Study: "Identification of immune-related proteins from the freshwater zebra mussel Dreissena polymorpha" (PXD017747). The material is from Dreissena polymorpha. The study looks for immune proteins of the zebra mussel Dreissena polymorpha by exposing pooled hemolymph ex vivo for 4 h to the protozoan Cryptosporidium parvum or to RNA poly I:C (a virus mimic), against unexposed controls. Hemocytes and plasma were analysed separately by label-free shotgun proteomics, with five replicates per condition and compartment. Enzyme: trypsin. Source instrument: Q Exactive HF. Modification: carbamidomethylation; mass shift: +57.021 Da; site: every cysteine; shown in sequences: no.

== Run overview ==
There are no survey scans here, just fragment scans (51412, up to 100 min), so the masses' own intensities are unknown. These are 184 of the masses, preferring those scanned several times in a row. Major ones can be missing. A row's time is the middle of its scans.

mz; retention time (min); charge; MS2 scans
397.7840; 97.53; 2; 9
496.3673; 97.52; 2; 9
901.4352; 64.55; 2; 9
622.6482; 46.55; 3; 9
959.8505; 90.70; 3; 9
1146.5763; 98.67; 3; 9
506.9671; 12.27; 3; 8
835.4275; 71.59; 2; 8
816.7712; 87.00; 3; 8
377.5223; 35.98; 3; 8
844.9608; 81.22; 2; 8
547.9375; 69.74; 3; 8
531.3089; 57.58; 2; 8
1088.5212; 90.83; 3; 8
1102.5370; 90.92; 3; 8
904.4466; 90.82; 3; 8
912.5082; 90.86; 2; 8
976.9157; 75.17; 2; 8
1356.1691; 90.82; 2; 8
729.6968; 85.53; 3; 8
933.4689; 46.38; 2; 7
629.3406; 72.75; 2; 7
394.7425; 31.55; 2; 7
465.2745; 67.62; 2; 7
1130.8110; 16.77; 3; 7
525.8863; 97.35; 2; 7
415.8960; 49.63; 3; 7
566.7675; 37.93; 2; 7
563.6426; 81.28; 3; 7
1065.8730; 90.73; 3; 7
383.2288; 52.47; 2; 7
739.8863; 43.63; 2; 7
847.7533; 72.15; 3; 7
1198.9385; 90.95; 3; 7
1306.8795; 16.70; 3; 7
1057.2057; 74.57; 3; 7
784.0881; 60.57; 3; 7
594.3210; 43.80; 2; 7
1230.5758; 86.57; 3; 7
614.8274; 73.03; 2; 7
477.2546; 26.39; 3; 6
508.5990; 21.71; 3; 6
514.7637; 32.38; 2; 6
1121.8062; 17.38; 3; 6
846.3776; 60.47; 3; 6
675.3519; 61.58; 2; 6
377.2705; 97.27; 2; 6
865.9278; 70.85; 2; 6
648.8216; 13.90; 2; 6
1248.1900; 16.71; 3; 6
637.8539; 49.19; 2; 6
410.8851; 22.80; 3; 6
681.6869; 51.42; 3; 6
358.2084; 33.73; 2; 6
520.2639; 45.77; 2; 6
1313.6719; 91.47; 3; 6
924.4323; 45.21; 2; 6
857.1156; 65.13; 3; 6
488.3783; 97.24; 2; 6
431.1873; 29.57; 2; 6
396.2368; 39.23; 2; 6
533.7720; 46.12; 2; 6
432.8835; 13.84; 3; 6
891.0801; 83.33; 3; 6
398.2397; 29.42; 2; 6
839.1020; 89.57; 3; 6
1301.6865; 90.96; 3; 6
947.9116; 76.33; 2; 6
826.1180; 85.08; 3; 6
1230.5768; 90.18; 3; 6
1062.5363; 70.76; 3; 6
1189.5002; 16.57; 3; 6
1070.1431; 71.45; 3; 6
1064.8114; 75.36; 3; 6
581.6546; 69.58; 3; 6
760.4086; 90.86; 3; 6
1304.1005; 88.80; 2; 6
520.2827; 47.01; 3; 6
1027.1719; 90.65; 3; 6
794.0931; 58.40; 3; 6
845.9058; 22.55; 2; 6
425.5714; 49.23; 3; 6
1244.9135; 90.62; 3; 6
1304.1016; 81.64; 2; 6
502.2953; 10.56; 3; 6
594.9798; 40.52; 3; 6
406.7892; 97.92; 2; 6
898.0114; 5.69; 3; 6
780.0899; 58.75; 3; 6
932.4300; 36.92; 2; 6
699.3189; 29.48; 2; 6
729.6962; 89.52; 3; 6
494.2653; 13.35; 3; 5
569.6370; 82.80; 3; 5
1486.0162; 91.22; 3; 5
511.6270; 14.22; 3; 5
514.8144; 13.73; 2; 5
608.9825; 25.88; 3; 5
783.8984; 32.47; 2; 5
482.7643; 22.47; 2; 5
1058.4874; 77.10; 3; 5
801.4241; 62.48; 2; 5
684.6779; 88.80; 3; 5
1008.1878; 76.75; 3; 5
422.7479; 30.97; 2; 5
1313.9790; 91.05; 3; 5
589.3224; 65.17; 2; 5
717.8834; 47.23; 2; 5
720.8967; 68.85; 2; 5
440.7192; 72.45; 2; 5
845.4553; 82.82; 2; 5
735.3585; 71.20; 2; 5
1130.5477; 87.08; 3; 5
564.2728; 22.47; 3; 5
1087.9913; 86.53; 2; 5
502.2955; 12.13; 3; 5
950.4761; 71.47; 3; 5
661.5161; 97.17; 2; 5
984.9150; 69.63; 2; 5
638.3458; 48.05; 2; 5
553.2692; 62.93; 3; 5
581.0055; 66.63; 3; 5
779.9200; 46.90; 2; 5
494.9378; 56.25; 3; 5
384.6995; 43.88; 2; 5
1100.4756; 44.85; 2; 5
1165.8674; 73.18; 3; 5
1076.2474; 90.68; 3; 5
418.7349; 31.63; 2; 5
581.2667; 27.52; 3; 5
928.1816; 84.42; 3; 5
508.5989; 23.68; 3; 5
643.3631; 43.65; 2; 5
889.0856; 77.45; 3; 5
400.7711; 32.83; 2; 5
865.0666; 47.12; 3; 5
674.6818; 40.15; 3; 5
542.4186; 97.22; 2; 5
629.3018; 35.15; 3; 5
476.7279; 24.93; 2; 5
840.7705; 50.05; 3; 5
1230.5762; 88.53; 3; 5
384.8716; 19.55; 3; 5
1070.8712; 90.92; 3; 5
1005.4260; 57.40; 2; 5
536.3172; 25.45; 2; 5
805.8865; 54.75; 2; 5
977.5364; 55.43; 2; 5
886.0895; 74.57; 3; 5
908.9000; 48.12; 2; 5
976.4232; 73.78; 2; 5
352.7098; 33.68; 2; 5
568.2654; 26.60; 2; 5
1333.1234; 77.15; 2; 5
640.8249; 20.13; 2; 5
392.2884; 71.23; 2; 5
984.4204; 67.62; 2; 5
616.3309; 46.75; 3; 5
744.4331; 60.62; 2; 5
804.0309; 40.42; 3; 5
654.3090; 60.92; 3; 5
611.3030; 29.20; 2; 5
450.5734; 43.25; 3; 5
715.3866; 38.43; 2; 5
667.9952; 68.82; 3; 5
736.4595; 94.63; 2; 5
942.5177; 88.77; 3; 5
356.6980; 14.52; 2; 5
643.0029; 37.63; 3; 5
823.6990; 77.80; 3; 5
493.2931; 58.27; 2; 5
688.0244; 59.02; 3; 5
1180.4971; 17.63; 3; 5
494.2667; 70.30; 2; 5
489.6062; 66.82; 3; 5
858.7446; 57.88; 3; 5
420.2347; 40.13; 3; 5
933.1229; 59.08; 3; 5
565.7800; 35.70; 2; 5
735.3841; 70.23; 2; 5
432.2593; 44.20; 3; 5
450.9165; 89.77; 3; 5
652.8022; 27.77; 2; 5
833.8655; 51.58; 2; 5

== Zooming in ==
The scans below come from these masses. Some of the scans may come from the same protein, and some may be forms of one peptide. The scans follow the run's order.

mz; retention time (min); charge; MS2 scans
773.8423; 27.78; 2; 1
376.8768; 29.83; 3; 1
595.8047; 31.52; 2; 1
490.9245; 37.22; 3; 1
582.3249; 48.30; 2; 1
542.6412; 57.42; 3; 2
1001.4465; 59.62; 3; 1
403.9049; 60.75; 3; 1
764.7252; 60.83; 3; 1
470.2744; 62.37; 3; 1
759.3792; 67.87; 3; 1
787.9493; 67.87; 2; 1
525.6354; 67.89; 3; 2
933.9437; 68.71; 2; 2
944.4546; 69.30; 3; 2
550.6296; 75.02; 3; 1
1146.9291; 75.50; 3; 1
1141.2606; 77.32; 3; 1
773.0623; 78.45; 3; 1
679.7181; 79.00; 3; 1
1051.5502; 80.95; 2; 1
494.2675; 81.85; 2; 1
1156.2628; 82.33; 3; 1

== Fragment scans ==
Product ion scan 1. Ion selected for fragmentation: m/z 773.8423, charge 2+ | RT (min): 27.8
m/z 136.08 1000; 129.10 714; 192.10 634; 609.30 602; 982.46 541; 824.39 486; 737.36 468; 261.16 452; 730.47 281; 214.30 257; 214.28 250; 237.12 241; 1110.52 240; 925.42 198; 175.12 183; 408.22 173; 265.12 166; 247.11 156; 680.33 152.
Possible identities:
1. YTGDGAGTSGAGGSFGGK, very strong
Source protein: F5/8 type C domain-containing protein (DPMN_003957, A0A9D4MPW6)
Assigned peaks: y1-H2O 129.10; immonium Y 136.08; a2 237.12; b2-H2O 247.11; y3 261.16; b2 265.12; y4 408.22; y7 609.30; y8 680.33; y9 737.36; y10 824.39; y11 925.42; y12 982.46; y14 1110.52

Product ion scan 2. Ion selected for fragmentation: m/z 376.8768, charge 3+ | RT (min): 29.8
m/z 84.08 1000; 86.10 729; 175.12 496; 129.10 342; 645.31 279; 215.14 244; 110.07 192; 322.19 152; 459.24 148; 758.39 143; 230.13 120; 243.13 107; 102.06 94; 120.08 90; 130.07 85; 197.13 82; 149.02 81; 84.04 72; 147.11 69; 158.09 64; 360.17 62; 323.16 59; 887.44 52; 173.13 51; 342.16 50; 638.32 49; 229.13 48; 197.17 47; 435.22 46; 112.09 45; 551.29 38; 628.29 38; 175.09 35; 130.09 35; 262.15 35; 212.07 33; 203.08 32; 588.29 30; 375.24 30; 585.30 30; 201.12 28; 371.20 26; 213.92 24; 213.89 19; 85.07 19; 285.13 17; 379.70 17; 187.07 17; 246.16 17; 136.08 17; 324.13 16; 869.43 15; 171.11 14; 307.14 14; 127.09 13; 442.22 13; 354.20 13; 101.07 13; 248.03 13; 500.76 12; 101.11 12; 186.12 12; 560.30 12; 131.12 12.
Possible identities:
1. KLEIGEHFR, very strong
Source protein: Solute carrier family 12 member 9 (DPMN_125933, A0A9D4JTH9)
Assigned peaks: immonium E-H2O 84.04; immonium K-NH3 84.08; immonium L/I 86.10; a1 101.11; immonium E 102.06; immonium H 110.07; immonium R-NH3 112.09; immonium F 120.08; y1-NH3 158.09; IG internal 171.11; y1 175.12; GE internal 187.07; LE-CO internal 215.14; y3²⁺ 230.13; LE internal 243.13; HF internal 285.13; y2 322.19; y5²⁺ 323.16; GEH internal 324.13; b3-NH3 354.20; prec-NH3³⁺ 371.20; y6²⁺ 379.70; y7-H2O²⁺ 435.22; y3-NH3 442.22; y3 459.24; y8²⁺ 500.76; y4 588.29; y5-NH3 628.29; y5 645.31; y6 758.39; y7-H2O 869.43; y7 887.44

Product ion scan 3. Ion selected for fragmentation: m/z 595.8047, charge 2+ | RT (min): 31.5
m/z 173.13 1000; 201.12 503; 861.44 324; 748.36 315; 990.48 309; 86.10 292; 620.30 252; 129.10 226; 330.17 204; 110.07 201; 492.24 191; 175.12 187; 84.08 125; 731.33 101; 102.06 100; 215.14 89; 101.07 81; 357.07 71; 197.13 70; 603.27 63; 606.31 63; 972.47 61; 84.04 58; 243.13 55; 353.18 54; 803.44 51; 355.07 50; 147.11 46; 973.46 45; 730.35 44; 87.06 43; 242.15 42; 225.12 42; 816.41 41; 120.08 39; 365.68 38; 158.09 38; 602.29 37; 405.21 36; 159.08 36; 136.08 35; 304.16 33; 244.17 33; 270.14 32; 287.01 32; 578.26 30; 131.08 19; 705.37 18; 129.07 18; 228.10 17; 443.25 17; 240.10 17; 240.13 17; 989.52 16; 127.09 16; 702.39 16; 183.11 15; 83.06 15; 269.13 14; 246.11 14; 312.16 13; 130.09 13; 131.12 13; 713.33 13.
Possible identities:
1. SLELQQSTER, very strong
Source protein: SLIT-ROBO Rho GTPase activating protein (DPMN_005057, A0A9D4MSH6)
Assigned peaks: immonium E-H2O 84.04; immonium L/I 86.10; immonium Q 101.07; immonium E 102.06; y1-NH3 158.09; a2 173.13; y1 175.12; b2-H2O 183.11; b2 201.12; LE-CO internal 215.14; LE-H2O internal 225.12; LQ internal 242.15; LE internal 243.13; y2 304.16; b3-H2O 312.16; b3 330.17; y6-H2O²⁺ 365.68; y3 405.21; b4 443.25; y4 492.24; y5-H2O 602.29; y5-NH3 603.27; y5 620.30; y6-H2O 730.35; y6-NH3 731.33; y6 748.36; y7 861.44; y8-H2O 972.47; y8-NH3 973.46; y8 990.48

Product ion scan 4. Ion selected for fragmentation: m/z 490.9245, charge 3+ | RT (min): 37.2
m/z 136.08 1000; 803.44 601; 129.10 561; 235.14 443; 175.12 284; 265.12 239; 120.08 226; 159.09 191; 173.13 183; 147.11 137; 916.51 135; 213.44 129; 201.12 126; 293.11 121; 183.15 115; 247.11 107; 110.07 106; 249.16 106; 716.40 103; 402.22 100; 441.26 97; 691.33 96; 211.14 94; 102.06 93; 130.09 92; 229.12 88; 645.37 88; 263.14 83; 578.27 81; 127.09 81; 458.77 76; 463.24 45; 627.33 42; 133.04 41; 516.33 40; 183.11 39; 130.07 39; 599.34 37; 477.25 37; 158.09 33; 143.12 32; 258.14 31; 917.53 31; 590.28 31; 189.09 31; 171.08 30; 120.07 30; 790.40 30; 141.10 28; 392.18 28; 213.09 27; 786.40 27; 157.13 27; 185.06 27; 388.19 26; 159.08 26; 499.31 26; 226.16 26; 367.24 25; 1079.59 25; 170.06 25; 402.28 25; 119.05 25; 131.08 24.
Possible identities:
1. YVEYISAENVKR, very strong
Source protein: Aldehyde dehydrogenase domain-containing protein (DPMN_053372, A0A9D4HNS4)
Assigned peaks: immonium E 102.06; SA-CO internal 131.08; immonium Y 136.08; y1-NH3 158.09; SA internal 159.08; IS-CO internal 173.13; y1 175.12; IS-H2O internal 183.11; IS internal 201.12; VE internal 229.12; a2 235.14; b2 263.14; EY-CO internal 265.12; EY internal 293.11; b3 392.18; y7²⁺ 402.22; y3 402.28; y8²⁺ 458.77; y4-NH3 499.31; y4 516.33; y5 645.37; y6 716.40; y7-NH3 786.40; y7 803.44; y8 916.51; y9 1079.59

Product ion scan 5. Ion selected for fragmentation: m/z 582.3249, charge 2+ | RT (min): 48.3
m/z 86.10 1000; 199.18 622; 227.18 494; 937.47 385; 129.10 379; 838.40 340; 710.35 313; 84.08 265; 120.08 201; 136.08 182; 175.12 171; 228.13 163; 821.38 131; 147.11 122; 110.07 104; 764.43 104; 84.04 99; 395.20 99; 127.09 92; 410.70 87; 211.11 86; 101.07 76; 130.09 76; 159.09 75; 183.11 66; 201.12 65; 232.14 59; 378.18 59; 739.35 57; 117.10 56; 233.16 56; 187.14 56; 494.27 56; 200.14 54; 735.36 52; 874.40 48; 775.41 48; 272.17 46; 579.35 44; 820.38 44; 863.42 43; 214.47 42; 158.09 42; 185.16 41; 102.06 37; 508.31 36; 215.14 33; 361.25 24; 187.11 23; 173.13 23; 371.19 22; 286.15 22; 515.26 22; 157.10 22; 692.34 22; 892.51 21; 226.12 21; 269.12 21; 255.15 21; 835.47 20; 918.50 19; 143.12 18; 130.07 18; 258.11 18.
Possible identities:
1. LLVQESVYGR, very strong
Source protein: Aldehyde dehydrogenase domain-containing protein (DPMN_053372, A0A9D4HNS4)
Assigned peaks: immonium E-H2O 84.04; immonium L/I 86.10; immonium Q 101.07; immonium E 102.06; immonium Y 136.08; y1-NH3 158.09; y1 175.12; SV internal 187.11; a2 199.18; VQ-CO internal 200.14; b2 227.18; VQ internal 228.13; y2 232.14; QE internal 258.11; y3-NH3 378.18; y3 395.20; y7-H2O²⁺ 410.70; y4 494.27; y6-H2O 692.34; y6 710.35; y7-NH3 821.38; y7 838.40; y8 937.47

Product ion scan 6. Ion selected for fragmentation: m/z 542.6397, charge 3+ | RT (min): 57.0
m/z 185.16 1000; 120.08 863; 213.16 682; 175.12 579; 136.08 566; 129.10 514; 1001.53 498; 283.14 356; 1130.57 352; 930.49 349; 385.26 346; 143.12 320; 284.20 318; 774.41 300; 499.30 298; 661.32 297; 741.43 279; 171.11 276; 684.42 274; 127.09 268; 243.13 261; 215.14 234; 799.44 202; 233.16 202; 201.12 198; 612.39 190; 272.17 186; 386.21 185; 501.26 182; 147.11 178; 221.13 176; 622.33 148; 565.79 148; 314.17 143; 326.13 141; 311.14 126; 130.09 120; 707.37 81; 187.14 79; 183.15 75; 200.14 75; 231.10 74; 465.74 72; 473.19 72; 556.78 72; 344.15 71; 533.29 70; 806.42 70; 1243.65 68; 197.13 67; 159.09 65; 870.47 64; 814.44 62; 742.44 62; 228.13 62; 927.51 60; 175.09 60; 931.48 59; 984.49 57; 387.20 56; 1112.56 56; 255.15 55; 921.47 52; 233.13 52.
Possible identities:
1. LVAVIEAMDNGKPIR, very strong
Source protein: Aldehyde dehydrogenase domain-containing protein (DPMN_053372, A0A9D4HNS4)
Assigned peaks: VA-CO internal 143.12; VA internal 171.11; y1 175.12; a2 185.16; b2 213.16; IE-CO internal 215.14; IE internal 243.13; b3 284.20; IEA internal 314.17; y3 385.26; y8²⁺ 465.74; y9²⁺ 501.26; y10-H2O²⁺ 556.78; y10²⁺ 565.79; y11²⁺ 622.33; y6 684.42; y7 799.44; y8 930.49; y9-NH3 984.49; y9 1001.53; y10-H2O 1112.56; y10 1130.57; y11 1243.65

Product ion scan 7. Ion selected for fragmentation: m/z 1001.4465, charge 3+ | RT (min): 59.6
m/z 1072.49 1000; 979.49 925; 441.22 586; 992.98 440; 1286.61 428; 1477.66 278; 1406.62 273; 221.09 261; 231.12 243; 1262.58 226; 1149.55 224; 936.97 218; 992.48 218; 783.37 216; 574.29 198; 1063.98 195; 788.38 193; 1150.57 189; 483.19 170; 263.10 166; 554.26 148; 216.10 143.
Possible identities:
1. GYFDVYGGPPGTNAEAGSSGTAYVQDHER, strong
Source protein: F5/8 type C domain-containing protein (DPMN_003957, A0A9D4MPW6)
Assigned peaks: TN internal 216.10; b2 221.09; FD internal 263.10; y3 441.22; b4 483.19; y6 783.37; y21-NH3²⁺ 1063.98; y21²⁺ 1072.49; y11 1262.58; y13 1406.62; y14 1477.66

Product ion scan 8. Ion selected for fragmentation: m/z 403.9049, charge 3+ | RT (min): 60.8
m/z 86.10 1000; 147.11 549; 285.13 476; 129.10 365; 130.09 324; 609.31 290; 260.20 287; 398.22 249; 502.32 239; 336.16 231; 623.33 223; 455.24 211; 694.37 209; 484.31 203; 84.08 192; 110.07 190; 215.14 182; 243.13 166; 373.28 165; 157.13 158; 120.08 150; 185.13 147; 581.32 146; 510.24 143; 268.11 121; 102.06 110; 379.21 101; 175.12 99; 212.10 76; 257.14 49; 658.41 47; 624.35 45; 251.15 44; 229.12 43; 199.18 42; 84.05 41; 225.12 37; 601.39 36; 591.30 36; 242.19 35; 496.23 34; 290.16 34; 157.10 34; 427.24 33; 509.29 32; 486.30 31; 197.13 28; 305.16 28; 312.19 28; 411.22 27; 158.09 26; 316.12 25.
Possible identities:
1. FHLGPGVELLK, very strong
Source protein: SLIT-ROBO Rho GTPase activating protein (DPMN_005057, A0A9D4MSH6)
Assigned peaks: immonium E-H2O 84.05; immonium K-NH3 84.08; immonium L/I 86.10; immonium E 102.06; immonium H 110.07; immonium F 120.08; y1-H2O 129.10; y1-NH3 130.09; y1 147.11; GV internal 157.10; GPG internal 212.10; EL-CO internal 215.14; EL-H2O internal 225.12; VE internal 229.12; y2-H2O 242.19; EL internal 243.13; HL internal 251.15; a2 257.14; y2 260.20; b2 285.13; b6²⁺ 305.16; y3 373.28; b3 398.22; a4 427.24; b4 455.24; y4-H2O 484.31; y4 502.32; a6 581.32; b6-H2O 591.30; y5 601.39; b6 609.31; y6 658.41

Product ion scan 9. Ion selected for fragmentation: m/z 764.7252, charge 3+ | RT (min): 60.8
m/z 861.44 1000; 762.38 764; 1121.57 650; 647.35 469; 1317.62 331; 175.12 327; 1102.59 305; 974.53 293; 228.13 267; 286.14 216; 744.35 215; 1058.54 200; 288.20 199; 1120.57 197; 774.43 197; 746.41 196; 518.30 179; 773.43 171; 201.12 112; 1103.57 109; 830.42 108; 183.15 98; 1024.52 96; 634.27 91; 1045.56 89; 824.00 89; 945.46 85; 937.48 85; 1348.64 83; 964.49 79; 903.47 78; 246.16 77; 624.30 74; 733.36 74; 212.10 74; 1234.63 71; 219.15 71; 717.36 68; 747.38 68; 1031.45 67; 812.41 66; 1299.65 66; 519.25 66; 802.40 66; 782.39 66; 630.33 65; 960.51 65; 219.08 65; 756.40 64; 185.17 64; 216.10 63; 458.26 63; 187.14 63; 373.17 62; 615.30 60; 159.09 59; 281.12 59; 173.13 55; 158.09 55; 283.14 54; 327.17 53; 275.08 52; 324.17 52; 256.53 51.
Possible identities:
1. LGDSLDKTIDMGAIVDESQRK with an M+1 precursor, very strong
Source protein: Aldehyde dehydrogenase domain-containing protein (DPMN_053372, A0A9D4HNS4)
Assigned peaks: SL-CO internal 173.13; SL internal 201.12; SQ internal 216.10; b3 286.14; y5²⁺ 324.17; b4 373.17; LDKT internal 458.26; y4 518.30; y5-NH3 630.33; y5 647.35; y6-H2O 744.35; b15-H2O²⁺ 756.40; y6 762.38; b8-H2O 812.41; b8 830.42; y7 861.44; y16²⁺ 903.47; y8 974.53; y9 1045.56; b10 1058.54; y10 1102.59; b13 1317.62; y12 1348.64

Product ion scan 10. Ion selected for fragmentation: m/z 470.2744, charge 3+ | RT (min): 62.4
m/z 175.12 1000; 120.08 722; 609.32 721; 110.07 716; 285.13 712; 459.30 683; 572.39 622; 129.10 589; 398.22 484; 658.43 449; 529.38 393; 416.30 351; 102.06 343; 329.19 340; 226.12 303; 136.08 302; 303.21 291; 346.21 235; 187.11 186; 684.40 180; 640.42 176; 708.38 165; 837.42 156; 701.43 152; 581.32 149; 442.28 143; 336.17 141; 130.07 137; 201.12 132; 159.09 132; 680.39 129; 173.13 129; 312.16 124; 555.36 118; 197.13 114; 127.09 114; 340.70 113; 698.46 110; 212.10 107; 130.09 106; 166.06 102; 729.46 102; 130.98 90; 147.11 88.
Relative to scan 8, the neutral mass is about 199.11 Da heavier. Recurring here: scan 8's b2, b3 and b6. Moved by the same mass: scan 8's y1 to 346.21 (y2 here), y2 to 459.30 (y3 here), y3 to 572.39 (y4 here), y4 to 701.43 (y5 here).
Possible identities:
1. FHLGPGVELLK(+43.01)R, strong
Source protein: SLIT-ROBO Rho GTPase activating protein (DPMN_005057, A0A9D4MSH6)
Assigned peaks: immonium E 102.06; immonium H 110.07; immonium F 120.08; y1 175.12; GPG internal 212.10; b2 285.13; y2-NH3 329.19; y2 346.21; b3 398.22; y3-NH3 442.28; y3 459.30; y4-NH3 555.36; y4 572.39; a6 581.32; b6 609.32; y5-NH3 684.40; y5 701.43; b7 708.38; b8 837.42

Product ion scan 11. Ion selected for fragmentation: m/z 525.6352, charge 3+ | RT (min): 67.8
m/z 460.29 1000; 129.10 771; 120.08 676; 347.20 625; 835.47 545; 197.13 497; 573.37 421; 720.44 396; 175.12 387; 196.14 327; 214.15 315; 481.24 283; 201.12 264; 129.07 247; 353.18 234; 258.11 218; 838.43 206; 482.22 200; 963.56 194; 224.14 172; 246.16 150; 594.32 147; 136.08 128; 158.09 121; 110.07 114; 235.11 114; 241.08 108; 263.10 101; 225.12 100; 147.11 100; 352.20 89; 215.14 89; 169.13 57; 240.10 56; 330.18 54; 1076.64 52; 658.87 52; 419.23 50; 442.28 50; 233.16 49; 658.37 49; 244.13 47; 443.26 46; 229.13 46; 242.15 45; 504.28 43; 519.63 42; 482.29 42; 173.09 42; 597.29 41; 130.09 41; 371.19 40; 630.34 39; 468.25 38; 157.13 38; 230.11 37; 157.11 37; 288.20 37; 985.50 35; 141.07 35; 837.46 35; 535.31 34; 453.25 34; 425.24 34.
Possible identities:
1. QIQEIKDFLLTAR, very strong
Source protein: Large ribosomal subunit protein eL38 (DPMN_036254, A0A9D4RLS2)
Assigned peaks: immonium F 120.08; y1-H2O 157.11; y1-NH3 158.09; TA internal 173.09; y1 175.12; LT-H2O internal 197.13; a2 214.15; LT internal 215.14; b2-H2O 224.14; b2-NH3 225.12; y2-NH3 229.13; QE-CO internal 230.11; DF-CO internal 235.11; QE-H2O internal 240.10; b2 242.15; KD internal 244.13; y2 246.16; QE internal 258.11; DF internal 263.10; y3-NH3 330.18; y3 347.20; b3-H2O 352.20; b3-NH3 353.18; IQE internal 371.19; b7-H2O²⁺ 419.23; y4-H2O 442.28; y4-NH3 443.26; y4 460.29; b4-H2O 481.24; b4-NH3 482.22; IKDF internal 504.28; prec-H2O³⁺ 519.63; y5 573.37; b5-H2O 594.32; y11-H2O²⁺ 658.37; y11-H2O²⁺ isotope 658.87; y6 720.44; y7 835.47; b7-NH3 838.43; y8 963.56; b8-NH3 985.50; y9 1076.64

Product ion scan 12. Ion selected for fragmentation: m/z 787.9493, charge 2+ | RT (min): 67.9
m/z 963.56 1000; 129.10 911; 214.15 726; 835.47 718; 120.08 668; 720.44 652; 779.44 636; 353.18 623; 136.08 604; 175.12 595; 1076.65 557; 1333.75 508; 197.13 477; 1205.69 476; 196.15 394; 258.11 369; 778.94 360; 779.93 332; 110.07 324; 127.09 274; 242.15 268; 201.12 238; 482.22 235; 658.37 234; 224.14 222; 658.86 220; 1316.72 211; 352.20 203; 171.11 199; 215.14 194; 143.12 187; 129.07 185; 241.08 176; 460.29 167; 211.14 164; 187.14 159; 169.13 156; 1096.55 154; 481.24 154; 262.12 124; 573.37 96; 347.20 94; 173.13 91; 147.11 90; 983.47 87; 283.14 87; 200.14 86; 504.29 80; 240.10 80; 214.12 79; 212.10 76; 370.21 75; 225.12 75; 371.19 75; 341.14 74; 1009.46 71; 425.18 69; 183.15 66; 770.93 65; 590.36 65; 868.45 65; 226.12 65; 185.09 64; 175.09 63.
Same neutral mass as scan 11, in a different charge state and at about the same time. Recurring here: that scan's y1, y3, y4, y5, y6, y7, y8 and y9.
Possible identities:
1. QIQEIKDFLLTAR, very strong
Source protein: Large ribosomal subunit protein eL38 (DPMN_036254, A0A9D4RLS2)
Assigned peaks: immonium F 120.08; y1 175.12; LT-CO internal 187.14; LT-H2O internal 197.13; a2 214.15; LT internal 215.14; b2-H2O 224.14; b2-NH3 225.12; QE-H2O internal 240.10; b2 242.15; QE internal 258.11; y3 347.20; b3-H2O 352.20; b3-NH3 353.18; b3 370.21; IQE internal 371.19; y4 460.29; b4-H2O 481.24; b4-NH3 482.22; y5 573.37; y11-H2O²⁺ 658.37; y11-NH3²⁺ 658.86; y6 720.44; prec-H2O²⁺ 778.94; prec-NH3²⁺ 779.44; y7 835.47; y8 963.56; y9 1076.65; y10 1205.69; y11-NH3 1316.72; y11 1333.75

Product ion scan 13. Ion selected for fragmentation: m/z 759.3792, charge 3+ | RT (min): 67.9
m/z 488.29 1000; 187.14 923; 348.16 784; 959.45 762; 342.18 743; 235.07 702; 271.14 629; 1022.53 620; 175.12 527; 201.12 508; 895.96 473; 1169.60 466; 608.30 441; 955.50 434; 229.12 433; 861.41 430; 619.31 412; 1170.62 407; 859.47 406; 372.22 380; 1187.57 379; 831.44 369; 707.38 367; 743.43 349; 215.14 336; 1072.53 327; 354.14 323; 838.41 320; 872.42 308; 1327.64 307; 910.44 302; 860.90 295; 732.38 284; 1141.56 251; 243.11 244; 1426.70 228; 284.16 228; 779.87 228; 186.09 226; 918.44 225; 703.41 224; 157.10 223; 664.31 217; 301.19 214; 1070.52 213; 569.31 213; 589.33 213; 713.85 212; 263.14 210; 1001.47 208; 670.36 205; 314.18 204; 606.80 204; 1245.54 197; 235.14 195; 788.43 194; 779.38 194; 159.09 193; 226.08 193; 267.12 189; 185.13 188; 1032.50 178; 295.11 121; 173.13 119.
Possible identities:
1. GVNAIVYMVDAADHDKIEASR with an M+2 precursor, very strong
Source protein: Uncharacterized protein (DPMN_118096, A0A9D4GGW1)
Assigned peaks: b2 157.10; y1 175.12; b3 271.14; a4 314.18; b4 342.18; y11²⁺ 606.80; y12²⁺ 664.31; y6 703.41; y13²⁺ 713.85; y14²⁺ 779.38; y15²⁺ 860.90; y15²⁺ isotope 861.41; y16²⁺ 910.44; y8 955.50; y9 1070.52; y10 1141.56; b12-NH3 1187.57; y12 1327.64; y13 1426.70

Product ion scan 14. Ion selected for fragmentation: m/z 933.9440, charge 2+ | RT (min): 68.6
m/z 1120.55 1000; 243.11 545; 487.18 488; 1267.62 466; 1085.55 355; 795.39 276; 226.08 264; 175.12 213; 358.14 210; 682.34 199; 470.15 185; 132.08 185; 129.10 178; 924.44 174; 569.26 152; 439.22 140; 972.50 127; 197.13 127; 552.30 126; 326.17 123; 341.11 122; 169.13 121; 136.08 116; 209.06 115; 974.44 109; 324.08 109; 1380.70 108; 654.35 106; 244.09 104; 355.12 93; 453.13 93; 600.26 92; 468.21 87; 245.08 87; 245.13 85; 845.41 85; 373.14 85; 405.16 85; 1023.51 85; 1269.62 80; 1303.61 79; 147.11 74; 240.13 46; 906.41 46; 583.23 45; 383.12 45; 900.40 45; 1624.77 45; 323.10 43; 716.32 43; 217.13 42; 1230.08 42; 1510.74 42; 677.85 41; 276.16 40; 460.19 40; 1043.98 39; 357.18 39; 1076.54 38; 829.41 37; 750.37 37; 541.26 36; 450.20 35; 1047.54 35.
Possible identities:
1. NQDEIFPVEGGELYEK, very strong
Source protein: SLIT-ROBO Rho GTPase activating protein (DPMN_005057, A0A9D4MSH6)
Assigned peaks: y1-H2O 129.10; immonium Y 136.08; y1 147.11; PV-CO internal 169.13; PV internal 197.13; FP-CO internal 217.13; b2-NH3 226.08; b2 243.11; QD internal 244.09; DE internal 245.08; FP internal 245.13; y2 276.16; PVE internal 326.17; b3-NH3 341.11; QDE-H2O internal 355.12; GGEL internal 357.18; b3 358.14; QDE internal 373.14; y3 439.22; b4-NH3 470.15; b4 487.18; y4 552.30; PVEGGE internal 569.26; b5-NH3 583.23; b5 600.26; y12-NH3²⁺ 682.34; y7 795.39; y8-H2O 906.41; y8 924.44; y9 1023.51; y10 1120.55; y11 1267.62; y12 1380.70; y14 1624.77

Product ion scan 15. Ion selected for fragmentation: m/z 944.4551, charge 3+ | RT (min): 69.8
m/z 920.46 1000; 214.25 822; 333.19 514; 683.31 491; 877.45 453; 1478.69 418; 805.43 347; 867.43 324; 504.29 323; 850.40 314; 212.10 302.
Possible identities:
1. NPATGQNLATTLQGTNDDVDMAVK(+43.01)SAR, weak
Source protein: Aldehyde dehydrogenase domain-containing protein (DPMN_053372, A0A9D4HNS4), if the peptide is right
Assigned peaks: b2 212.10; y3 333.19; y4 504.29; b7 683.31; y7 805.43; b9-NH3 850.40; b9 867.43; y8 920.46

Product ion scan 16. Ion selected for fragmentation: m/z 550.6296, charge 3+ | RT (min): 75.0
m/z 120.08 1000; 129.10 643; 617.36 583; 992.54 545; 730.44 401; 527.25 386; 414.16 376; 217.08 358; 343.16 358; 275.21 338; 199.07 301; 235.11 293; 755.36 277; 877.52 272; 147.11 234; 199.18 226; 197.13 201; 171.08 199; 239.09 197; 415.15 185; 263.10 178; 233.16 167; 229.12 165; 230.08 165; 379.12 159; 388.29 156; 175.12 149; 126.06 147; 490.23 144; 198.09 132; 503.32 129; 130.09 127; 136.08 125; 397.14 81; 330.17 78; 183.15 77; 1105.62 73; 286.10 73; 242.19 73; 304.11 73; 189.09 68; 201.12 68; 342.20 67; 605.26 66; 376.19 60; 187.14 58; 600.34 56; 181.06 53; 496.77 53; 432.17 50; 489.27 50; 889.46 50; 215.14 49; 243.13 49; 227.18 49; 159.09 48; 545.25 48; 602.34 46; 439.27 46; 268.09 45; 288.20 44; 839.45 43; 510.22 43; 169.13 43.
Possible identities:
1. QSSELIDFINDIKK, very strong
Source protein: Solute carrier family 12 member 9 (DPMN_125933, A0A9D4JTH9)
Assigned peaks: immonium F 120.08; y1-H2O 129.10; y1-NH3 130.09; y1 147.11; SE-CO internal 189.09; b2-H2O 198.09; b2-NH3 199.07; LI-CO internal 199.18; ID-CO internal 201.12; EL-CO internal 215.14; SE internal 217.08; LI internal 227.18; ID internal 229.12; ND internal 230.08; DF-CO internal 235.11; IK internal 242.19; EL internal 243.13; DF internal 263.10; y2 275.21; b3-NH3 286.10; SSE internal 304.11; SEL internal 330.17; LID internal 342.20; IND internal 343.16; IDF internal 376.19; y3 388.29; b4-H2O 414.16; b4-NH3 415.15; b4 432.17; y7²⁺ 439.27; LIDF internal 489.27; DFIN internal 490.23; y8²⁺ 496.77; y4 503.32; b5-H2O 527.25; b5 545.25; y5-NH3 600.34; y5 617.36; y6 730.44; b7-H2O 755.36; y7 877.52; y8 992.54; y9 1105.62

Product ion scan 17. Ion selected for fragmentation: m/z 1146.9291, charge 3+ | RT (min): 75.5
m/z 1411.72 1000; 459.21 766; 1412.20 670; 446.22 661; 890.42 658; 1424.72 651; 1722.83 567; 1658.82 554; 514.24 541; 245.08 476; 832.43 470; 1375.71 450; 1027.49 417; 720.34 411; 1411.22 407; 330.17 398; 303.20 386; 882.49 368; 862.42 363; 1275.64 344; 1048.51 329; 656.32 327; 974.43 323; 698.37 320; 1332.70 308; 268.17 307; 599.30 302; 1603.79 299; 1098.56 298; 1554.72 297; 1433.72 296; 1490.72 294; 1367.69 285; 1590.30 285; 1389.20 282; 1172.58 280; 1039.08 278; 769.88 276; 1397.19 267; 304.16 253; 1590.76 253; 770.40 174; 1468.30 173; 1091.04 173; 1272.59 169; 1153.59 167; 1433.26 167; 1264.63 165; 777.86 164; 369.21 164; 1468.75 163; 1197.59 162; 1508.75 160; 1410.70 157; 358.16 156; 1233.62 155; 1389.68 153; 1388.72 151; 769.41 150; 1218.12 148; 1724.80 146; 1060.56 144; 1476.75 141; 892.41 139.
Possible identities:
1. VLPLGTTEVALYATSAKPAPM(+15.99)YVTDAGCQIVGK with an M+1 precursor, strong
Source protein: Uncharacterized protein (DPMN_114153, A0A9D4KIX5)
Assigned peaks: y3 303.20; y13-H2O²⁺ 720.34; y14²⁺ 777.86; y8 832.43; y10 1048.51; y21²⁺ 1091.04; y22²⁺ 1172.58; y24²⁺ 1264.63; b27²⁺ 1367.69; y14-CH4SO 1490.72; y14 1554.72; y16-CH4SO 1658.82; y16 1722.83

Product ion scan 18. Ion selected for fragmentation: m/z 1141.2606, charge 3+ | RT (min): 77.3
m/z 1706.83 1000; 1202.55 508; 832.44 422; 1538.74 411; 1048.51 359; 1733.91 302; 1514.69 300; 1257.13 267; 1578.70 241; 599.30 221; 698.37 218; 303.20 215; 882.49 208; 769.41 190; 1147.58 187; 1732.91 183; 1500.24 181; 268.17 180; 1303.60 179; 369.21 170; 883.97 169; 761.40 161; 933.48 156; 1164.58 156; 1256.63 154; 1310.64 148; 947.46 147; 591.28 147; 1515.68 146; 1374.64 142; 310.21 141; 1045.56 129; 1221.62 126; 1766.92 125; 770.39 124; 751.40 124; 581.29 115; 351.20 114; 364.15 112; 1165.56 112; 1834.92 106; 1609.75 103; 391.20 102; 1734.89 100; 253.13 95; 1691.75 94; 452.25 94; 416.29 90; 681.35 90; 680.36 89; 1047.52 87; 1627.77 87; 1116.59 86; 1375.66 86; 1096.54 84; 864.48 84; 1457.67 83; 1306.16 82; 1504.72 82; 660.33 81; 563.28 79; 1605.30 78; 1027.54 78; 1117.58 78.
Possible identities:
1. VLPLGTTEVALYATSAKPAPMYVTDAGCQIVGK, very strong
Source protein: Uncharacterized protein (DPMN_114153, A0A9D4KIX5)
Assigned peaks: PLG internal 268.17; y3 303.20; b3 310.21; PLGT internal 369.21; y4 416.29; PLGTTE internal 599.30; y7 761.40; y8 832.44; y9 947.46; y20²⁺ 1047.52; y10 1048.51; y11 1147.58; y22²⁺ 1164.58; y24²⁺ 1256.63; y24²⁺ isotope 1257.13; y25²⁺ 1306.16; y12 1310.64; y29²⁺ 1500.24; y14 1538.74; y31²⁺ 1605.30; y16 1706.83; y17 1834.92

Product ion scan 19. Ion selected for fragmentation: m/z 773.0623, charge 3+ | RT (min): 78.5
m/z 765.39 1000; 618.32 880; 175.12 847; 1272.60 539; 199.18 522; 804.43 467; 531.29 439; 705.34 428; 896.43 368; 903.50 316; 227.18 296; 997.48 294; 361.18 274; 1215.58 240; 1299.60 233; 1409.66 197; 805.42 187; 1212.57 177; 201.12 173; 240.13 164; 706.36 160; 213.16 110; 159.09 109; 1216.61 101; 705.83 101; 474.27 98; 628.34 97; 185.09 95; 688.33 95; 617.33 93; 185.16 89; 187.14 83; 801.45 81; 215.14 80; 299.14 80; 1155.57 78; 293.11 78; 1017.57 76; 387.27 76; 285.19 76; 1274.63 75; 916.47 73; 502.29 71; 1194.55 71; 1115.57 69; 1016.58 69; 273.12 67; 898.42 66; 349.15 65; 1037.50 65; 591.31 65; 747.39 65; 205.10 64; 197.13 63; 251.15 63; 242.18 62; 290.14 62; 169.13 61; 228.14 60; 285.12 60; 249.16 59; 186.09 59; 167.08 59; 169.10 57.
Possible identities:
1. LLEYYILHGPSDDAIDDVIR, very strong
Source protein: Uncharacterized protein (DPMN_150433, A0A9D4FGF9)
Assigned peaks: y1 175.12; a2 199.18; b2 227.18; y3 387.27; y4 502.29; y5 617.33; y13²⁺ 705.34; y7 801.45; y8 916.47; y18-NH3²⁺ 1037.50; y11 1215.58; y12 1272.60; y13 1409.66

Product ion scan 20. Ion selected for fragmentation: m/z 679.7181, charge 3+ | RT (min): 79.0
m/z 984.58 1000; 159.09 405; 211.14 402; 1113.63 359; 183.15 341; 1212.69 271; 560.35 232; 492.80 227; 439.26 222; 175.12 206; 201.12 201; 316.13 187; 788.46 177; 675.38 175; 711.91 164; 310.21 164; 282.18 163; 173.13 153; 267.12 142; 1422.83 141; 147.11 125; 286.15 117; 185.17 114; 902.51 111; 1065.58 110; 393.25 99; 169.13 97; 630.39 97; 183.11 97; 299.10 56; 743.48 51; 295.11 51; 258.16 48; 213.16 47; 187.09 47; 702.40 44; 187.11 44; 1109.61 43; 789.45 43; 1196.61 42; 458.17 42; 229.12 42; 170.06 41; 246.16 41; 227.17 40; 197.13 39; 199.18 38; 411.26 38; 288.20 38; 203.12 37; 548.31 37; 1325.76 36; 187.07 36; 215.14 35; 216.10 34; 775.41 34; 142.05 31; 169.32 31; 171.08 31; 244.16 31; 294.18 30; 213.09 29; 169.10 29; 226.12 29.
Possible identities:
1. ISVWEPLVEPVLDSGKLR, very strong
Source protein: Uncharacterized protein (DPMN_029014, A0A9D4REV8)
Assigned peaks: immonium W 159.09; SV-H2O internal 169.10; PV-CO internal 169.13; a2 173.13; y1 175.12; b2-H2O 183.11; PL-CO internal 183.15; LV-CO internal 185.17; SV internal 187.11; PV internal 197.13; b2 201.12; PL internal 211.14; LV internal 213.16; VE internal 229.12; VW-CO internal 258.16; b3-H2O 282.18; VW internal 286.15; y2 288.20; PLV internal 310.21; WE internal 316.13; EPLV internal 439.26; y9²⁺ 492.80; y10-H2O²⁺ 548.31; y5 560.35; y6 675.38; y13²⁺ 711.91; y7 788.46; y9 984.58; y10 1113.63; y11 1212.69; y12 1325.76; y13 1422.83

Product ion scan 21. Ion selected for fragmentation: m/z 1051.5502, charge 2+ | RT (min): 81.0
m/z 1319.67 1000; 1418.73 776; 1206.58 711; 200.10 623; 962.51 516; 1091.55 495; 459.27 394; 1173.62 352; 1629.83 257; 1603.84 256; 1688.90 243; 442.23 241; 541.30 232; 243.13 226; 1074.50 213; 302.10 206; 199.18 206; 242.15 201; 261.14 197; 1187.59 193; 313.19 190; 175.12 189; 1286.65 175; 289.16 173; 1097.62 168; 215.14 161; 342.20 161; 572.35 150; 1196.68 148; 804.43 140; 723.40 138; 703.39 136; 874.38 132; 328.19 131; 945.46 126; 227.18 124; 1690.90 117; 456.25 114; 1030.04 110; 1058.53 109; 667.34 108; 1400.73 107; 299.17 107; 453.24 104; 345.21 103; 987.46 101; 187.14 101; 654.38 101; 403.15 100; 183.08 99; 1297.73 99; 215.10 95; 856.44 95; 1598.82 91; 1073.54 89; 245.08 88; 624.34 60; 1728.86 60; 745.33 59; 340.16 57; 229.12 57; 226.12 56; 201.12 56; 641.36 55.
Possible identities:
1. AQIEVLSLKDVTEGDELLE with an M+1 precursor, very strong
Source protein: Ribosome maturation protein SBDS (DPMN_012932, A0A9D4N7Y9)
Assigned peaks: b2-NH3 183.08; b2 200.10; y2-H2O 243.13; y2 261.14; EGD internal 302.10; b3 313.19; IEV internal 342.20; TEGD internal 403.15; b4 442.23; b5 541.30; b6 654.38; b7-H2O 723.40; b10 1097.62; b11 1196.68; b12 1297.73; b15 1598.82

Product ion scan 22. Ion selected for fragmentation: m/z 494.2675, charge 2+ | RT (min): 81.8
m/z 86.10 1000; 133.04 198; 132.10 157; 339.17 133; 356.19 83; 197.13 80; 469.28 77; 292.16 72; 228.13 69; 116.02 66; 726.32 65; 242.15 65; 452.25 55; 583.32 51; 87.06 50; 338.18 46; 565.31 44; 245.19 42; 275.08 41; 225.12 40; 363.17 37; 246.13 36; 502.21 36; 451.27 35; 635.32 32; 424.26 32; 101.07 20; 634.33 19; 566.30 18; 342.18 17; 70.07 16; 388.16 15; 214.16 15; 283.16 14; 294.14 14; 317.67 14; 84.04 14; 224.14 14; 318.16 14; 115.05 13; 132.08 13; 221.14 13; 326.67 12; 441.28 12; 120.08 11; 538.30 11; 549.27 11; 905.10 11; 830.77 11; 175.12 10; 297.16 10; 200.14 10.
Possible identities:
1. QLNLNCLI, very strong
Source protein: Uncharacterized protein (DPMN_114153, A0A9D4KIX5)
Assigned peaks: immonium Q-NH3 84.04; immonium L/I 86.10; immonium N 87.06; a1 101.07; y1 132.10; immonium C(cam) 133.04; LN-CO internal 200.14; a2 214.16; b2-H2O 224.14; b2-NH3 225.12; LN internal 228.13; b2 242.15; y2 245.19; NC internal 275.08; b3-H2O 338.18; b3-NH3 339.17; NLN internal 342.18; b3 356.19; LNC internal 388.16; b4-H2O 451.27; b4-NH3 452.25; b4 469.28; NLNC internal 502.21; b5-H2O 565.31; b5-NH3 566.30; b5 583.32; b6-NH3 726.32

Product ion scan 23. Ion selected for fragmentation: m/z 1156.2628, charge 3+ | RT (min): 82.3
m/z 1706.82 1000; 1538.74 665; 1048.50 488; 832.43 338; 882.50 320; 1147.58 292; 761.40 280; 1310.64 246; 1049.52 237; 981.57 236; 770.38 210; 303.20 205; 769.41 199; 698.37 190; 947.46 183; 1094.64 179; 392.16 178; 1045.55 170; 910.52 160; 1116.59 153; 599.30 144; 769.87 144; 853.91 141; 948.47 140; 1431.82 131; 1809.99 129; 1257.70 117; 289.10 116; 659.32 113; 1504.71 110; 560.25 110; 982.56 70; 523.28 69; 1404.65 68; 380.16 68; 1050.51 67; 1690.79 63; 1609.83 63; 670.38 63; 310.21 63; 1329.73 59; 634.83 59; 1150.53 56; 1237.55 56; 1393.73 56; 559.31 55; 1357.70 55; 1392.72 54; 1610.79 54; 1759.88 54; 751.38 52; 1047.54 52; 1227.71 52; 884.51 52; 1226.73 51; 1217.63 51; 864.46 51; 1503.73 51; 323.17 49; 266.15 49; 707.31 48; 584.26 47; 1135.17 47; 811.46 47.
Possible identities:
1. PLGTTEVALYATSAKPAPMYVTDAGCQIVGKTR, strong
Source protein: Uncharacterized protein (DPMN_114153, A0A9D4KIX5)
Assigned peaks: b6 599.30; b7 698.37; b8-H2O 751.38; b8 769.41; b9-H2O 864.46; b9 882.50; b10 1045.55; b11 1116.59; b12 1217.63; b14-H2O 1357.70; b29²⁺ 1503.73

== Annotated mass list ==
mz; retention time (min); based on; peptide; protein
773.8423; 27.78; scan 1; YTGDGAGTSGAGGSFGGK; F5/8 type C domain-containing protein (A0A9D4MPW6)
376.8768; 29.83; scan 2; KLEIGEHFR; Solute carrier family 12 member 9 (A0A9D4JTH9)
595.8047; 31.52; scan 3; SLELQQSTER; SLIT-ROBO Rho GTPase activating protein (A0A9D4MSH6)
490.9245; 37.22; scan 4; YVEYISAENVKR; Aldehyde dehydrogenase domain-containing protein (A0A9D4HNS4)
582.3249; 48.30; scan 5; LLVQESVYGR; Aldehyde dehydrogenase domain-containing protein (A0A9D4HNS4)
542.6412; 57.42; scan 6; LVAVIEAMDNGKPIR; Aldehyde dehydrogenase domain-containing protein (A0A9D4HNS4)
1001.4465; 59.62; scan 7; GYFDVYGGPPGTNAEAGSSGTAYVQDHER; F5/8 type C domain-containing protein (A0A9D4MPW6)
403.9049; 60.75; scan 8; FHLGPGVELLK; SLIT-ROBO Rho GTPase activating protein (A0A9D4MSH6)
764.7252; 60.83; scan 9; LGDSLDKTIDMGAIVDESQRK with an M+1 precursor; Aldehyde dehydrogenase domain-containing protein (A0A9D4HNS4)
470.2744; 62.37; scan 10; FHLGPGVELLK(+43.01)R; SLIT-ROBO Rho GTPase activating protein (A0A9D4MSH6)
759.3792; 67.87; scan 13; GVNAIVYMVDAADHDKIEASR with an M+2 precursor; Uncharacterized protein (A0A9D4GGW1)
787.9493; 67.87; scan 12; QIQEIKDFLLTAR; Large ribosomal subunit protein eL38 (A0A9D4RLS2)
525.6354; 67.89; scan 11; QIQEIKDFLLTAR; Large ribosomal subunit protein eL38 (A0A9D4RLS2)
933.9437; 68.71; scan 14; NQDEIFPVEGGELYEK; SLIT-ROBO Rho GTPase activating protein (A0A9D4MSH6)
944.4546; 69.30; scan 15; NPATGQNLATTLQGTNDDVDMAVK(+43.01)SAR (only a guess); Aldehyde dehydrogenase domain-containing protein (A0A9D4HNS4), if the peptide is right
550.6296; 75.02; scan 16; QSSELIDFINDIKK; Solute carrier family 12 member 9 (A0A9D4JTH9)
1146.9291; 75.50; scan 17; VLPLGTTEVALYATSAKPAPM(+15.99)YVTDAGCQIVGK with an M+1 precursor; Uncharacterized protein (A0A9D4KIX5)
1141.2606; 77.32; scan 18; VLPLGTTEVALYATSAKPAPMYVTDAGCQIVGK; Uncharacterized protein (A0A9D4KIX5)
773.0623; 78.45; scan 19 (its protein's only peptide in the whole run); LLEYYILHGPSDDAIDDVIR; Uncharacterized protein (A0A9D4FGF9) (rests on one peptide)
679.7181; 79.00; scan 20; ISVWEPLVEPVLDSGKLR; Uncharacterized protein (A0A9D4REV8)
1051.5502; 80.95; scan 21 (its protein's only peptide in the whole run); AQIEVLSLKDVTEGDELLE with an M+1 precursor; Ribosome maturation protein SBDS (A0A9D4N7Y9) (rests on one peptide)
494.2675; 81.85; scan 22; QLNLNCLI; Uncharacterized protein (A0A9D4KIX5)
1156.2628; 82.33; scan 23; PLGTTEVALYATSAKPAPMYVTDAGCQIVGKTR; Uncharacterized protein (A0A9D4KIX5)

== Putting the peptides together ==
- Scans 1 and 7: 2 peptides of F5/8 type C domain-containing protein (DPMN_003957, A0A9D4MPW6). These scans cover residues 1444-1461 and 3704-3732 of its 4935 residues.
- Scans 2 and 16: 2 peptides of Solute carrier family 12 member 9 (DPMN_125933, A0A9D4JTH9). These scans cover residues 356-369 and 473-481 of its 710 residues.
- Scans 3, 8, 10 and 14: 4 peptides of SLIT-ROBO Rho GTPase activating protein (DPMN_005057, A0A9D4MSH6). These scans cover residues 59-74, 265-276 and 311-320 of its 512 residues.
- Scans 4, 5, 6 and 9: 4 peptides of Aldehyde dehydrogenase domain-containing protein (DPMN_053372, A0A9D4HNS4). These scans cover residues 122-136, 317-326, 340-360 and 769-780 of its 822 residues. Scan 15 may belong here too.
- Scans 17, 18, 22 and 23: 3 peptides of Uncharacterized protein (DPMN_114153, A0A9D4KIX5). These scans cover residues 484-518 and 558-565 of its 565 residues.